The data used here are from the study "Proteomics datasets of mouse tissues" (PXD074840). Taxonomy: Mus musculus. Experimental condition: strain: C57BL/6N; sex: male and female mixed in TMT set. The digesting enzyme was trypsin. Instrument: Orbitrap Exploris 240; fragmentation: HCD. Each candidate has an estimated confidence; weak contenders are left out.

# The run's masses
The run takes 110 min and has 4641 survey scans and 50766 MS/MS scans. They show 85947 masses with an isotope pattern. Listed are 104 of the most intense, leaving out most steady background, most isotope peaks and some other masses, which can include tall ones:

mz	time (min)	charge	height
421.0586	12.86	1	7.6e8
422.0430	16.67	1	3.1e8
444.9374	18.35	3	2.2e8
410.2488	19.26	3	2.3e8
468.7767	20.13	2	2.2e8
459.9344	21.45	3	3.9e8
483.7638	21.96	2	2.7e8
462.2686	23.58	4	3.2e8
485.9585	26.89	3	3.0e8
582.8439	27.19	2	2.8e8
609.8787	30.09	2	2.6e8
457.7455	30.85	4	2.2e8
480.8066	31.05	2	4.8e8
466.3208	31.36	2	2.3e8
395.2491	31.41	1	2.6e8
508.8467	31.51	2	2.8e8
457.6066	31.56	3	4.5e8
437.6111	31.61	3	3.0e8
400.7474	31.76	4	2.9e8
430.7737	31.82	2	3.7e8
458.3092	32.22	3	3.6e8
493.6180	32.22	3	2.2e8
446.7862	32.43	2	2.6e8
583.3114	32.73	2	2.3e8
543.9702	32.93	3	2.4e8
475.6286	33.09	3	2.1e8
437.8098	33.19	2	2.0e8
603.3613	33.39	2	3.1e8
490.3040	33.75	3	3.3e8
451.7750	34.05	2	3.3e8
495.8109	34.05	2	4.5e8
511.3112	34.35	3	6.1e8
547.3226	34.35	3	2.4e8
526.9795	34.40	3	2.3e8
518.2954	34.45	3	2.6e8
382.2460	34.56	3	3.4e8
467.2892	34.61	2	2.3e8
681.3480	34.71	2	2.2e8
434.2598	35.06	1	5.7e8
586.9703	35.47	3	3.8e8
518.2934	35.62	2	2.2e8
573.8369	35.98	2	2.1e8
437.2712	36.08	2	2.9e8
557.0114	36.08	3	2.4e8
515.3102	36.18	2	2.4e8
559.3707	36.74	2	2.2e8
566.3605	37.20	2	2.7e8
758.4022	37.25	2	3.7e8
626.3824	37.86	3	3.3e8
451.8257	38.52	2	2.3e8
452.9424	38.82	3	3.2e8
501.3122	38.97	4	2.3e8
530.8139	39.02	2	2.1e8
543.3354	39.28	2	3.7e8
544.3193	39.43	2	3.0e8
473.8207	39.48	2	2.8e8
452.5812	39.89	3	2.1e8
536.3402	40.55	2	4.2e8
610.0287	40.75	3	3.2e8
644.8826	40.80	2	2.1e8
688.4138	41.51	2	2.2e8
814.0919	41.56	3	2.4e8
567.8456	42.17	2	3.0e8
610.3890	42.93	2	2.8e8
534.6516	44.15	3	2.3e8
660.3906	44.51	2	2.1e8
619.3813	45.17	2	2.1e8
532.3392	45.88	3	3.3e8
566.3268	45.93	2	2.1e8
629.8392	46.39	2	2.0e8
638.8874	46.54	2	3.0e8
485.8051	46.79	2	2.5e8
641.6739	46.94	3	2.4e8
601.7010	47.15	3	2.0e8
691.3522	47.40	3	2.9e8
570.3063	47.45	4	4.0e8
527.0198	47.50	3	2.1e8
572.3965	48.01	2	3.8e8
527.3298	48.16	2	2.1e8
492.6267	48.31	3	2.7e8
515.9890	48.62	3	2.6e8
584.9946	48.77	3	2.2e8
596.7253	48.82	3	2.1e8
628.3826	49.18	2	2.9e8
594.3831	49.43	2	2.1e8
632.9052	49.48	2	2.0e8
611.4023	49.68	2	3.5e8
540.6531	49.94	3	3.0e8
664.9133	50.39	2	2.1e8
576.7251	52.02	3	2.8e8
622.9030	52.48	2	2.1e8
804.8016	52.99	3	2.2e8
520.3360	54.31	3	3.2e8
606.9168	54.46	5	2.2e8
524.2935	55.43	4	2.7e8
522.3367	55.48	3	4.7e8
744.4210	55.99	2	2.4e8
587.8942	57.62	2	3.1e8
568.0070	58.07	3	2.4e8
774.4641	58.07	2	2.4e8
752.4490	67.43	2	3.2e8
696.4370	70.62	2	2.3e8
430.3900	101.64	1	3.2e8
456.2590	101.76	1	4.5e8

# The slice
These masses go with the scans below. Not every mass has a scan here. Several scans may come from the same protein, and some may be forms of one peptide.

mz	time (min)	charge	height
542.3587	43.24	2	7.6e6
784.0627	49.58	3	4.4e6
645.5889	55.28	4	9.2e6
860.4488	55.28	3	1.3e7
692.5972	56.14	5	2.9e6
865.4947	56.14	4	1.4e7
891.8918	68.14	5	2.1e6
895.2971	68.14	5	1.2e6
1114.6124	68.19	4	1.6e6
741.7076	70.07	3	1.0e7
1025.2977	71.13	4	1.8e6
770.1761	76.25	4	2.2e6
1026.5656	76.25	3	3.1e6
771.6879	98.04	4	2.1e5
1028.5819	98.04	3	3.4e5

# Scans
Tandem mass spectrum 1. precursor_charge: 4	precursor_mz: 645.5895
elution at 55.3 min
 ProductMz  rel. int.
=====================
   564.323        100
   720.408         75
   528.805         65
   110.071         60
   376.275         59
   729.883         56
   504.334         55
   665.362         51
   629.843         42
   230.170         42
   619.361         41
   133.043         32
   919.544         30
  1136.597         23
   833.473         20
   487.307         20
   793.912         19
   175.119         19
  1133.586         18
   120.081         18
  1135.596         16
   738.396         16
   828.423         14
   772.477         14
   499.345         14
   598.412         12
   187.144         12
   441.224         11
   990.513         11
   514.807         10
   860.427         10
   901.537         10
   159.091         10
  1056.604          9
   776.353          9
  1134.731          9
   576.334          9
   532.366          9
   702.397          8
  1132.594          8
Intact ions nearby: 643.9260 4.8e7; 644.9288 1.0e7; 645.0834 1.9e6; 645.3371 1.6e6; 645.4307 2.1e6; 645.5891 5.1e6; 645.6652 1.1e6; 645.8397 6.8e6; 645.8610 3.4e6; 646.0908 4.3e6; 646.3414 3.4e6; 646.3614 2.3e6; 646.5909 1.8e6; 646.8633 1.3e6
Ranking:
#1 [+229.1629]-VIGVSSFHAMAEQC[+57.0215]ITDQK[+229.1629] (very high, 99%)
Protein: Quinone oxidoreductase-like protein 2 (Cryzl2, Q3UNZ8)
Identified fragments:
immonium H	110.071
immonium F	120.081
immonium C(cam)	133.043
tag ion	230.170
y1	376.275
y2-NH3	487.307
b3	499.345
y2	504.334
b8(2+)	528.805
b9(2+)	564.323
b4	598.412
y3	619.361
b10(2+)	629.843
b11(2+)	665.362
y4-H2O	702.397
y4	720.408
b12(2+)	729.883
b6	772.477
b13(2+)	793.912
b7-H2O	901.537
b7	919.544
b8	1056.604

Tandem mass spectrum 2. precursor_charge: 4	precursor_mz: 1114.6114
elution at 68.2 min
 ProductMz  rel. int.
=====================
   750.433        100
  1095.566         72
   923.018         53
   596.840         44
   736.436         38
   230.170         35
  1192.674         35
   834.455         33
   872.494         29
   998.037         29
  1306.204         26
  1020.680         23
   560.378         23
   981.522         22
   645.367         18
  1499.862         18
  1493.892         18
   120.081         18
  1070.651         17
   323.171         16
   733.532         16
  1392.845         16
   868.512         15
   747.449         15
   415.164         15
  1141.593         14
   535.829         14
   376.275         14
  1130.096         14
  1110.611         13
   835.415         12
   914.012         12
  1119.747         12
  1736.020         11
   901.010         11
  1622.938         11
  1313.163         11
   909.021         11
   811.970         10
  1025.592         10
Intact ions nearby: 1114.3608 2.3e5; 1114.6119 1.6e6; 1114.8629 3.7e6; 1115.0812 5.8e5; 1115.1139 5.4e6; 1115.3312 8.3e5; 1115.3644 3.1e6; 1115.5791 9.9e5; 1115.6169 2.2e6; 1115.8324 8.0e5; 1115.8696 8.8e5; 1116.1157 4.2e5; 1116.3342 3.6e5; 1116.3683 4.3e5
Ranking:
#1 [+229.1629]-GQYQEK[+229.1629]PPLPFTPGMEFSGAVLETGTDVSTVK[+229.1629]K[+229.1629] (very high, 99%)
Protein: Quinone oxidoreductase-like protein 2 (Cryzl2, Q3UNZ8)
Identified fragments:
immonium F	120.081
tag ion	230.170
y1	376.275
internal PGME	415.164
y6(2+)	560.378
b6(2+)	596.840
b7(2+)	645.367
y2	733.532
y10(2+)	747.449
b9(2+)	750.433
y11(2+)	811.970
b5	835.415
y12(2+)	868.512
b11(2+)	872.494
b12-H2O(2+)	914.012
b12(2+)	923.018
y5	1020.680
y16(2+)	1025.592
y6	1119.747
b16(2+)	1130.096
b6	1192.674
y21(2+)	1306.204
y9	1392.845
y10	1493.892
b9	1499.862
y11	1622.938
y12	1736.020

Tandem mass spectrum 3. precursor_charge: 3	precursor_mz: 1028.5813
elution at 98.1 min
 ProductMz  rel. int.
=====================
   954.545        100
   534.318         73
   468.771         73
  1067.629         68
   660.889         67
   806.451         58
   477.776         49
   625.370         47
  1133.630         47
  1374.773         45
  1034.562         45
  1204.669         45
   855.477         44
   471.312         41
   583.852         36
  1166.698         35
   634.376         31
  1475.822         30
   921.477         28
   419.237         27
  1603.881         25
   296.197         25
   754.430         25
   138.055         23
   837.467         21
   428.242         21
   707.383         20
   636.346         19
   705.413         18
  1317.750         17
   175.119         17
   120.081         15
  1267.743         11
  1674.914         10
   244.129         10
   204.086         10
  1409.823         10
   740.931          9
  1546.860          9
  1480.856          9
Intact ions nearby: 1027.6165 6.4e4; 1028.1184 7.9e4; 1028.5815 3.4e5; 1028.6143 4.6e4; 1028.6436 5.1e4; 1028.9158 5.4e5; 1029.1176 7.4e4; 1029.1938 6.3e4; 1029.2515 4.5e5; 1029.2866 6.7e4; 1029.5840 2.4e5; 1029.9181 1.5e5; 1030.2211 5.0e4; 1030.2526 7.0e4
Ranking:
#1 [+229.1629]-IQPGETVLVTAAAGATGLAVIDVATNVFR (very high, 99%)
Protein: Quinone oxidoreductase-like protein 2 (Cryzl2, Q3UNZ8)
Identified fragments:
immonium F	120.081
y1	175.119
internal TAA	244.129
b2	471.312
y5	636.346
y6	707.383
b5	754.430
y7	806.451
b6-H2O	837.467
b6	855.477
y8	921.477
b7	954.545
y9	1034.562
b8	1067.629
y10	1133.630
b9	1166.698
y11	1204.669
b10	1267.743
y12	1317.750
y13	1374.773
b12	1409.823
y14	1475.822
b13	1480.856
y15	1546.860
y16	1603.881
y17	1674.914

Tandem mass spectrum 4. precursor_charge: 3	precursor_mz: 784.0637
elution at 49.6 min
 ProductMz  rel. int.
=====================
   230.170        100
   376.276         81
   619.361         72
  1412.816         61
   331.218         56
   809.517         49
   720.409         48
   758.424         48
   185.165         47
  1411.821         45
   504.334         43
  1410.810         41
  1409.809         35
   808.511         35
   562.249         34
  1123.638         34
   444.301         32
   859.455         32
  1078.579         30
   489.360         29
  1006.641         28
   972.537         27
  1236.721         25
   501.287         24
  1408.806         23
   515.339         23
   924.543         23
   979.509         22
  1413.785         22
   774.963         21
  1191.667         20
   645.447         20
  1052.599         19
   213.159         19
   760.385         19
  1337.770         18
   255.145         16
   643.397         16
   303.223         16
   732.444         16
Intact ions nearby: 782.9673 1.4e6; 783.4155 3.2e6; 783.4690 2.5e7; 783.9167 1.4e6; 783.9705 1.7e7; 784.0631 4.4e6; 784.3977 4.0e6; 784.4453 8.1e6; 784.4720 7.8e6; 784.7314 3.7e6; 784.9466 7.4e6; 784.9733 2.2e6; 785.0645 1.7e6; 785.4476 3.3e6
Against scan 1, this peptide measures about 229.16 Da lighter. Shared peaks include that scan's y1, y2, y3 and y4.
Ranking:
#1 VIGVSSFHAMAEQC[+57.0215]ITDQK[+229.1629] (high, 90%)
Protein: Quinone oxidoreductase-like protein 2 (Cryzl2, Q3UNZ8)
Identified fragments:
a2	185.165
b2	213.159
tag ion	230.170
y1	376.276
y2	504.334
y3	619.361
y4	720.409

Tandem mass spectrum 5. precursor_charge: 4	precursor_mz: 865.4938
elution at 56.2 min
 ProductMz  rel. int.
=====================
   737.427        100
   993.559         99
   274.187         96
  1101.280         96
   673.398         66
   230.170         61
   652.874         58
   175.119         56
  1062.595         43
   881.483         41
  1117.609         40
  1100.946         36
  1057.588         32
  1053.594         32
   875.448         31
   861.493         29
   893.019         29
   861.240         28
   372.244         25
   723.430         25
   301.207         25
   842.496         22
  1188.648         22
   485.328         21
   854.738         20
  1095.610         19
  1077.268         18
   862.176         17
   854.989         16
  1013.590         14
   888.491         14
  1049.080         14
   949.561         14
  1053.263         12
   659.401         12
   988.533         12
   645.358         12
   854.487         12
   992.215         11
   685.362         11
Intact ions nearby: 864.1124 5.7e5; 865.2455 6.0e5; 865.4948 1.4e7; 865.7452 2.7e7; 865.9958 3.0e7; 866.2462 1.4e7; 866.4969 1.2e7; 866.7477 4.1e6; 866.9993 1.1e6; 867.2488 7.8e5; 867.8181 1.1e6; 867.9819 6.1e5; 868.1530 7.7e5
Ranking:
#1 [+229.1629]-AALC[+57.0215]TELK[+229.1629]QPLTIQEVAPRPVGPQEVR (very high, 99%)
Protein: Quinone oxidoreductase-like protein 2 (Cryzl2, Q3UNZ8)
Identified fragments:
y1	175.119
tag ion	230.170
y2	274.187
b1	301.207
b2	372.244
b3	485.328
b4	645.358
y12(2+)	652.874
b8(2+)	673.398
y6	685.362
b9(2+)	737.427
b11(2+)	842.496
parent-NH3(4+)	861.240
parent-NH3(4+)+i	861.493
y21(3+)	862.176
b6	875.448
y8	881.483
y16(2+)	888.491
b12(2+)	893.019
b13(2+)	949.561
b7	988.533
y24(3+)	992.215
y18(2+)	993.559
b14(2+)	1013.590
y19-NH3(2+)	1049.080
y26(3+)	1053.594
y19(2+)	1057.588
b25(3+)	1062.595
b26(3+)	1095.610
y10-NH3	1117.609
y11-NH3	1188.648

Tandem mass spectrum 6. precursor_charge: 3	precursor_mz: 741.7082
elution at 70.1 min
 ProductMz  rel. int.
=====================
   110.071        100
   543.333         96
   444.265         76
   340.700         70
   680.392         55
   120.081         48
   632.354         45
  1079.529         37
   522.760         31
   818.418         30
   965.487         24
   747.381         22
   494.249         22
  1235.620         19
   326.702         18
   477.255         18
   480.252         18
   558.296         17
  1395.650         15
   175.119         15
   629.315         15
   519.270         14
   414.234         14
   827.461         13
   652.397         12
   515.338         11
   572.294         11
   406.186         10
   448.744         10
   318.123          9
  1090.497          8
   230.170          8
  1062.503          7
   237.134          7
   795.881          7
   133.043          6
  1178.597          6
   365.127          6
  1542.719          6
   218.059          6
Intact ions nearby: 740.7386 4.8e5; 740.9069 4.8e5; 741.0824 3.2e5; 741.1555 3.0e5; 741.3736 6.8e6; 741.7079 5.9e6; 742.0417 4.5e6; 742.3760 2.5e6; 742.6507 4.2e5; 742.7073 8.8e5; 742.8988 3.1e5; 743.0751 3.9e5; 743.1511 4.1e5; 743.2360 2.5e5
Ranking:
#1 [+229.1629]-VDVHFC[+57.0215]GVNFADILAC[+57.0215]R as its M+1 isotope (very high, 99%)
Protein: Quinone oxidoreductase-like protein 2 (Cryzl2, Q3UNZ8)
Identified fragments:
immonium H	110.071
immonium F	120.081
immonium C(cam)	133.043
y1	175.119
internal C[+57.0215]G	218.059
tag ion	230.170
internal VH	237.134
y2-NH3	318.123
b4(2+)	340.700
internal FC[+57.0215]G	365.127
y3	406.186
b5(2+)	414.234
b2	444.265
b6(2+)	494.249
a3	515.338
y4	519.270
b7(2+)	522.760
b3	543.333
b8(2+)	572.294
b9(2+)	629.315
y5	632.354
a4	652.397
b4	680.392
y6	747.381
b12(2+)	795.881
y7	818.418
b5	827.461
y8	965.487
y9-NH3	1062.503
y9	1079.529
y10	1178.597
y11	1235.620
y12	1395.650
y13	1542.719

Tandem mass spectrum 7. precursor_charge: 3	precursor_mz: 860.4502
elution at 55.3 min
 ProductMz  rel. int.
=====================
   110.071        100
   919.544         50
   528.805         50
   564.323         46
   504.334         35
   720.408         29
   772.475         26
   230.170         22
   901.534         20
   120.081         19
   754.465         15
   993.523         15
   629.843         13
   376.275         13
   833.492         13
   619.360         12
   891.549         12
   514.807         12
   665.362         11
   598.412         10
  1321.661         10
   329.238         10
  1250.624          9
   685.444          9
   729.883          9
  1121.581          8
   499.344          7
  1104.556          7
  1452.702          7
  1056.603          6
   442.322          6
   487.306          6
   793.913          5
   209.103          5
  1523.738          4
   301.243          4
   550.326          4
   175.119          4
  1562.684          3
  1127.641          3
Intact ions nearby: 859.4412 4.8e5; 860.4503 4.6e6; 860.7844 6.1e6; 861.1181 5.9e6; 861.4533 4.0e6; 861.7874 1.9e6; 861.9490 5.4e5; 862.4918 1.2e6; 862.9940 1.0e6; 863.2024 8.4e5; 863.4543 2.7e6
Same neutral mass as scan 1, in a different charge state and at about the same time. The peaks in common include that scan's b10(2+), b11(2+), b12(2+), b13(2+), y1, y2, y3 and y4.
Ranking:
#1 [+229.1629]-VIGVSSFHAMAEQC[+57.0215]ITDQK[+229.1629] (very high, 99%)
Protein: Quinone oxidoreductase-like protein 2 (Cryzl2, Q3UNZ8)
Identified fragments:
immonium H	110.071
immonium F	120.081
internal HA	209.103
tag ion	230.170
a1	301.243
b1	329.238
y1	376.275
b2	442.322
y2-NH3	487.306
b3	499.344
y2	504.334
b8(2+)	528.805
b9(2+)	564.323
b4	598.412
y3	619.360
b10(2+)	629.843
b11(2+)	665.362
b5	685.444
y4	720.408
b12(2+)	729.883
b6-H2O	754.465
b6	772.475
b13(2+)	793.913
y5	833.492
a7	891.549
b7-H2O	901.534
b7	919.544
y6	993.523
b8	1056.603
y7-NH3	1104.556
y7	1121.581
b9	1127.641
y8	1250.624
y9	1321.661
y10	1452.702
y11	1523.738

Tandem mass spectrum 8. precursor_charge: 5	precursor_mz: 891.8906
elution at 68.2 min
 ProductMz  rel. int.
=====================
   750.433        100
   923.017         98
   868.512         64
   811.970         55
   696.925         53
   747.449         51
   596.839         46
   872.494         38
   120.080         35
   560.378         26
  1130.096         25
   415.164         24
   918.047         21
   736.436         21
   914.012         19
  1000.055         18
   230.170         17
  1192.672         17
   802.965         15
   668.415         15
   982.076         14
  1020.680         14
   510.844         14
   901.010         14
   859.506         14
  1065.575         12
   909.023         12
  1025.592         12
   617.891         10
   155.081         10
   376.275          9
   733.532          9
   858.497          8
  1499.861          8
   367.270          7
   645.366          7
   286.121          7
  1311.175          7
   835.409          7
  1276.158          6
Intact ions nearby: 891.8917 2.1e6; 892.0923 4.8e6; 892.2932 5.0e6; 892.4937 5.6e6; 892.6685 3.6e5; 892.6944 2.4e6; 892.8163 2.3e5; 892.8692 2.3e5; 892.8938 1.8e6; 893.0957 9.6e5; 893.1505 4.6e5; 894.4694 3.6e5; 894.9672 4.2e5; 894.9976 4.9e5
Same neutral mass as scan 2, in a different charge state and at about the same time. The peaks in common include scan 2's y1, y2, y5, y6(2+), y10(2+), y11(2+), y12(2+) and y16(2+).
Ranking:
#1 [+229.1629]-GQYQEK[+229.1629]PPLPFTPGMEFSGAVLETGTDVSTVK[+229.1629]K[+229.1629] (very high, 99%)
Protein: Quinone oxidoreductase-like protein 2 (Cryzl2, Q3UNZ8)
Identified fragments:
immonium F	120.080
internal PG	155.081
tag ion	230.170
internal PGM	286.121
y2(2+)	367.270
y1	376.275
internal PGME	415.164
y5(2+)	510.844
y6(2+)	560.378
b6(2+)	596.839
y7(2+)	617.891
b7(2+)	645.366
y8(2+)	668.415
y9(2+)	696.925
y2	733.532
y10(2+)	747.449
b9(2+)	750.433
y11-H2O(2+)	802.965
y11(2+)	811.970
b5	835.409
y12-H2O(2+)	859.506
y12(2+)	868.512
b11(2+)	872.494
b12-H2O(2+)	914.012
y13(2+)	918.047
b12(2+)	923.017
y15(2+)	982.076
b14(2+)	1000.055
y5	1020.680
y16(2+)	1025.592
b15(2+)	1065.575
b16(2+)	1130.096
b6	1192.672
b20(2+)	1311.175
b9	1499.861

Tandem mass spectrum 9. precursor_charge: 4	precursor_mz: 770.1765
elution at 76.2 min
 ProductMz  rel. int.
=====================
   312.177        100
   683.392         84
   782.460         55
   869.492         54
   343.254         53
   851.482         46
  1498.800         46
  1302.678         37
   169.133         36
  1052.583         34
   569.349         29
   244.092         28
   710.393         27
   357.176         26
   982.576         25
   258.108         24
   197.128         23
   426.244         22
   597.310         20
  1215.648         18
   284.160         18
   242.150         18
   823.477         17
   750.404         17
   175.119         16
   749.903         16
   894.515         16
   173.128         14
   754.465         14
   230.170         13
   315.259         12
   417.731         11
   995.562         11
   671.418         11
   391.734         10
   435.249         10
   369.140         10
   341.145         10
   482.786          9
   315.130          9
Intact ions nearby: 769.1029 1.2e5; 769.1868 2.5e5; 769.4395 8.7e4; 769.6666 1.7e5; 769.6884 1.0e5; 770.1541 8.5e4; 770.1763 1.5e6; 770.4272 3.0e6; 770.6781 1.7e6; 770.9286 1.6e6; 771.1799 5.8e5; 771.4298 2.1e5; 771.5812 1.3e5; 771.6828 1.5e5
Ranking:
#1 [+229.1629]-IPENVSLQDAAVLPVSYGTAILAVDHR (very high, 99%)
Protein: Quinone oxidoreductase-like protein 2 (Cryzl2, Q3UNZ8)
Identified fragments:
internal PV-CO	169.133
y1	175.119
internal PV	197.128
tag ion	230.170
internal LQ	242.150
internal EN	244.092
internal DAA	258.108
internal PVS	284.160
y2	312.177
internal QDA	315.130
a1	315.259
internal PEN	341.145
b1	343.254
internal LQD	357.176
b3	569.349
y5	597.310
b4	683.392
y6	710.393
y14(2+)	749.903
y14(2+)+i	750.404
a5	754.465
b5	782.460
y7	823.477
b6-H2O	851.482
b6	869.492
y8	894.515
b7	982.576
y9	995.562
y10	1052.583
y11	1215.648
y12	1302.678
y14	1498.800

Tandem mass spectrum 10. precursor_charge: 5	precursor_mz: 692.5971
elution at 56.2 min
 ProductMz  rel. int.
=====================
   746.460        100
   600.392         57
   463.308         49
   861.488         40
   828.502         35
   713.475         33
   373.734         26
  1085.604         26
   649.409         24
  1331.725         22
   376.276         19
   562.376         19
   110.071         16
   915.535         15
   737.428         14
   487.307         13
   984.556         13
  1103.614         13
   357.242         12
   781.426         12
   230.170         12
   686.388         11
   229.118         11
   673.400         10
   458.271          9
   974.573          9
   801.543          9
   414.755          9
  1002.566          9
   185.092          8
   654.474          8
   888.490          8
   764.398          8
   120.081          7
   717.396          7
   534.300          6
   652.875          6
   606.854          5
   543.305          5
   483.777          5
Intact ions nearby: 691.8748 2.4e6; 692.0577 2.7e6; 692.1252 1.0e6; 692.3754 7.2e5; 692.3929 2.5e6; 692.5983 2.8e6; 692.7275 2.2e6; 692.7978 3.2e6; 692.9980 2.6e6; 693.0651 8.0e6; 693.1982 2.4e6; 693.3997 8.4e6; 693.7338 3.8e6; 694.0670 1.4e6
Same neutral mass as scan 5, in a different charge state and at about the same time. The peaks in common include that scan's b8(2+), b9(2+), y12(2+) and y16(2+).
Ranking:
#1 [+229.1629]-AALC[+57.0215]TELK[+229.1629]QPLTIQEVAPRPVGPQEVR (low, 60%)
#2 other (low, 40%)
Protein: Quinone oxidoreductase-like protein 2 (Cryzl2, Q3UNZ8), if the peptide is right
Identified fragments:
tag ion	230.170
y12(2+)	652.875
b8(2+)	673.400
y13(2+)	717.396
b9(2+)	737.428
y14(2+)	781.426
y16(2+)	888.490
y18-H2O(2+)	984.556
Likely also present: [+229.1629]-GSLLIDSSTIDPSVSK[+229.1629] (3+), giving y1 376.276, y2 463.308, b3 487.307, y3 562.376, b4 600.392, y4 649.409, b5 713.475, y5 746.460, b6 828.502, y6 861.488, b7 915.535, y7 974.573, b8 1002.566, b9 1103.614, b11 1331.725

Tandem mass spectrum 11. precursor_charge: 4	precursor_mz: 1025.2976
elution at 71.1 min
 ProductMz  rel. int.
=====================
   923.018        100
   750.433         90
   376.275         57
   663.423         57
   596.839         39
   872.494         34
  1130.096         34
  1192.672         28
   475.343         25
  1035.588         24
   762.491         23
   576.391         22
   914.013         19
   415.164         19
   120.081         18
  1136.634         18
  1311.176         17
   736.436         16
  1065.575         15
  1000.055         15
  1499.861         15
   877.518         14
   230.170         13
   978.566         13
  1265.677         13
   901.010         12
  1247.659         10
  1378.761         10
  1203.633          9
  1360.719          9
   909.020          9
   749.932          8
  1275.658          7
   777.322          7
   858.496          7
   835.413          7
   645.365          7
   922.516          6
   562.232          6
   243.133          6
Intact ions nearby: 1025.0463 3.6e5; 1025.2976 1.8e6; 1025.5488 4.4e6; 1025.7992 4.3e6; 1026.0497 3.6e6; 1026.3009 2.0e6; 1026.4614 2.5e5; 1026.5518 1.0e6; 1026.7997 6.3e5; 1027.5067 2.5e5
Compared with scan 2, the neutral mass is about 357.26 Da lighter. Shared peaks include that scan's b6(2+), b7(2+), b9, b9(2+), b11(2+), b12(2+), b16(2+) and y1. Shifted by that mass: scan 2's y5 to 663.423 (y4 here), y6 to 762.491 (y5 here), y9 to 1035.588 (y8 here), y10 to 1136.634 (y9 here), y11 to 1265.677 (y10 here).
Ranking:
#1 [+229.1629]-GQYQEK[+229.1629]PPLPFTPGMEFSGAVLETGTDVSTVK[+229.1629] (very high, 99%)
Protein: Quinone oxidoreductase-like protein 2 (Cryzl2, Q3UNZ8)
Identified fragments:
immonium F	120.081
tag ion	230.170
internal LE	243.133
y1	376.275
internal PGME	415.164
y2	475.343
internal PGMEF	562.232
y3	576.391
b6(2+)	596.839
b7(2+)	645.365
y4	663.423
b9(2+)	750.433
y5	762.491
b5	835.413
b11(2+)	872.494
y6	877.518
b12-H2O(2+)	914.013
b12(2+)	923.018
y7	978.566
b14(2+)	1000.055
y8	1035.588
b15(2+)	1065.575
b16(2+)	1130.096
y9	1136.634
b6	1192.672
b17(2+)	1203.633
y10-H2O	1247.659
y10	1265.677
b19(2+)	1275.658
b20(2+)	1311.176
b21(2+)	1360.719
y11	1378.761
b9	1499.861

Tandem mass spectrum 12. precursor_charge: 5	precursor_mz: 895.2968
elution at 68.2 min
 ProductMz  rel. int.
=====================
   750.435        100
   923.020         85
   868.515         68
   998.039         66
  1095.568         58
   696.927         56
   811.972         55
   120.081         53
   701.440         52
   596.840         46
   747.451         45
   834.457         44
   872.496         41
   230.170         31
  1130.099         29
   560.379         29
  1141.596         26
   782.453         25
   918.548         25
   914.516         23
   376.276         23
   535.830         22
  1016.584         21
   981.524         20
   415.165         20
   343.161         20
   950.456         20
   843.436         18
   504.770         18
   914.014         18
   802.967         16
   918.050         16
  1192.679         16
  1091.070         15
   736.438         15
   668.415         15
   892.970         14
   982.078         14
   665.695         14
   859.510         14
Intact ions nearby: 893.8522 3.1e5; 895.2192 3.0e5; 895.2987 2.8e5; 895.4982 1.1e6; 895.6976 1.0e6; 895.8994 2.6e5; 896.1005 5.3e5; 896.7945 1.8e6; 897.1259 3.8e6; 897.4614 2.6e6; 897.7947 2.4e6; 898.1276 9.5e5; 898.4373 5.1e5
Ranking:
#1 [+229.1629]-GQYQEK[+229.1629]PPLPFTPGM[+15.9949]EFSGAVLETGTDVSTVK[+229.1629]K[+229.1629] as its M+1 isotope (moderate, 65%)
#2 [+229.1629]-GQYQEK[+229.1629]PPLPFTP[+15.9949]GMEFSGAVLETGTDVSTVK[+229.1629]K[+229.1629] as its M+1 isotope (very low, 20%)
Localization is not certain.
Protein: Quinone oxidoreductase-like protein 2 (Cryzl2, Q3UNZ8)
Identified fragments under the best match:
immonium F	120.081
tag ion	230.170
y1	376.276
y6(2+)	560.379
b6(2+)	596.840
y8(2+)	668.415
y9(2+)	696.927
y10(2+)	747.451
b9(2+)	750.435
y11-H2O(2+)	802.967
y11(2+)	811.972
y12-H2O(2+)	859.510
y12(2+)	868.515
b11(2+)	872.496
b12-H2O(2+)	914.014
b12-H2O(2+)+i	914.516
y13(2+)	918.050
y13(2+)+i	918.548
b12(2+)	923.020
y15(2+)	982.078
y16-H2O(2+)	1016.584
b6	1192.679

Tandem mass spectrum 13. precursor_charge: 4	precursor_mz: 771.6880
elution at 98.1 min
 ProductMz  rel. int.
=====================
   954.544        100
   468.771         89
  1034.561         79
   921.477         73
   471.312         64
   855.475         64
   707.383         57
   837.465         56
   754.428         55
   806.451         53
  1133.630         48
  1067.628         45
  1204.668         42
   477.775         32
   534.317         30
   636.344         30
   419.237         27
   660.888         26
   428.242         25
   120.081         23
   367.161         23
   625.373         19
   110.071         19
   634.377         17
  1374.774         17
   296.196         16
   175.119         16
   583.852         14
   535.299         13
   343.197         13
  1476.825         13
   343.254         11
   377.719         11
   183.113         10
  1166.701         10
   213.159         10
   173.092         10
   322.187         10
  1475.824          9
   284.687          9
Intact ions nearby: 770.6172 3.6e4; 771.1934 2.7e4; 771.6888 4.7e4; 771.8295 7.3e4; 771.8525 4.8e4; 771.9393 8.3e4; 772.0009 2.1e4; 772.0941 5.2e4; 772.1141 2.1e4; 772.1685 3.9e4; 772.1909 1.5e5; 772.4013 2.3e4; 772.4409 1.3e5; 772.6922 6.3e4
Same neutral mass as scan 3, at another charge and at about the same time. Shared peaks include that scan's y6, y7, y8, y9, y10, y11, y13 and y14.
Ranking:
#1 [+229.1629]-IQPGETVLVTAAAGATGLAVIDVATNVFR (very high, 99%)
Protein: Quinone oxidoreductase-like protein 2 (Cryzl2, Q3UNZ8)
Identified fragments:
immonium F	120.081
internal TA	173.092
y1	175.119
internal VL	213.159
y2	322.187
internal VTAA	343.197
b1	343.254
b2	471.312
y4	535.299
y5	636.344
y6	707.383
b5	754.428
y7	806.451
b6-H2O	837.465
b6	855.475
y8	921.477
b7	954.544
y9	1034.561
b8	1067.628
y10	1133.630
b9	1166.701
y11	1204.668
y13	1374.774
y14	1475.824
y14+i	1476.825

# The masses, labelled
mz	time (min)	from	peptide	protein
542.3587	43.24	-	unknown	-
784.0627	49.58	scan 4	VIGVSSFHAMAEQC[+57.0215]ITDQK[+229.1629]	Cryzl2
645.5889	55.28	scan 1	[+229.1629]-VIGVSSFHAMAEQC[+57.0215]ITDQK[+229.1629]	Cryzl2
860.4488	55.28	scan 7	[+229.1629]-VIGVSSFHAMAEQC[+57.0215]ITDQK[+229.1629]	Cryzl2
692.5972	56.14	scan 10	[+229.1629]-AALC[+57.0215]TELK[+229.1629]QPLTIQEVAPRPVGPQEVR (uncertain)	Cryzl2, if the peptide is right
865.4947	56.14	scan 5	[+229.1629]-AALC[+57.0215]TELK[+229.1629]QPLTIQEVAPRPVGPQEVR	Cryzl2
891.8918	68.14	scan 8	[+229.1629]-GQYQEK[+229.1629]PPLPFTPGMEFSGAVLETGTDVSTVK[+229.1629]K[+229.1629]	Cryzl2
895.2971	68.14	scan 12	[+229.1629]-GQYQEK[+229.1629]PPLPFTPGM[+15.9949]EFSGAVLETGTDVSTVK[+229.1629]K[+229.1629] as its M+1 isotope (site uncertain)	Cryzl2
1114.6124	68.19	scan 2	[+229.1629]-GQYQEK[+229.1629]PPLPFTPGMEFSGAVLETGTDVSTVK[+229.1629]K[+229.1629]	Cryzl2
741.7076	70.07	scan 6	[+229.1629]-VDVHFC[+57.0215]GVNFADILAC[+57.0215]R as its M+1 isotope	Cryzl2
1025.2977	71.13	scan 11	[+229.1629]-GQYQEK[+229.1629]PPLPFTPGMEFSGAVLETGTDVSTVK[+229.1629]	Cryzl2
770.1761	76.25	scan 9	[+229.1629]-IPENVSLQDAAVLPVSYGTAILAVDHR	Cryzl2
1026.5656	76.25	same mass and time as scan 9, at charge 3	[+229.1629]-IPENVSLQDAAVLPVSYGTAILAVDHR	Cryzl2
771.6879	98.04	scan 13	[+229.1629]-IQPGETVLVTAAAGATGLAVIDVATNVFR	Cryzl2
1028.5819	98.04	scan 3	[+229.1629]-IQPGETVLVTAAAGATGLAVIDVATNVFR	Cryzl2

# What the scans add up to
- Scans 1, 2, 3, 4, 5, 6, 7, 8, 9, 11, 12 and 13: 7 peptides of Quinone oxidoreductase-like protein 2 (Cryzl2, Q3UNZ8). These scans cover residues 29-105, 109-127, 132-158 and 161-189 of its 350 residues. Scan 10 may belong here too.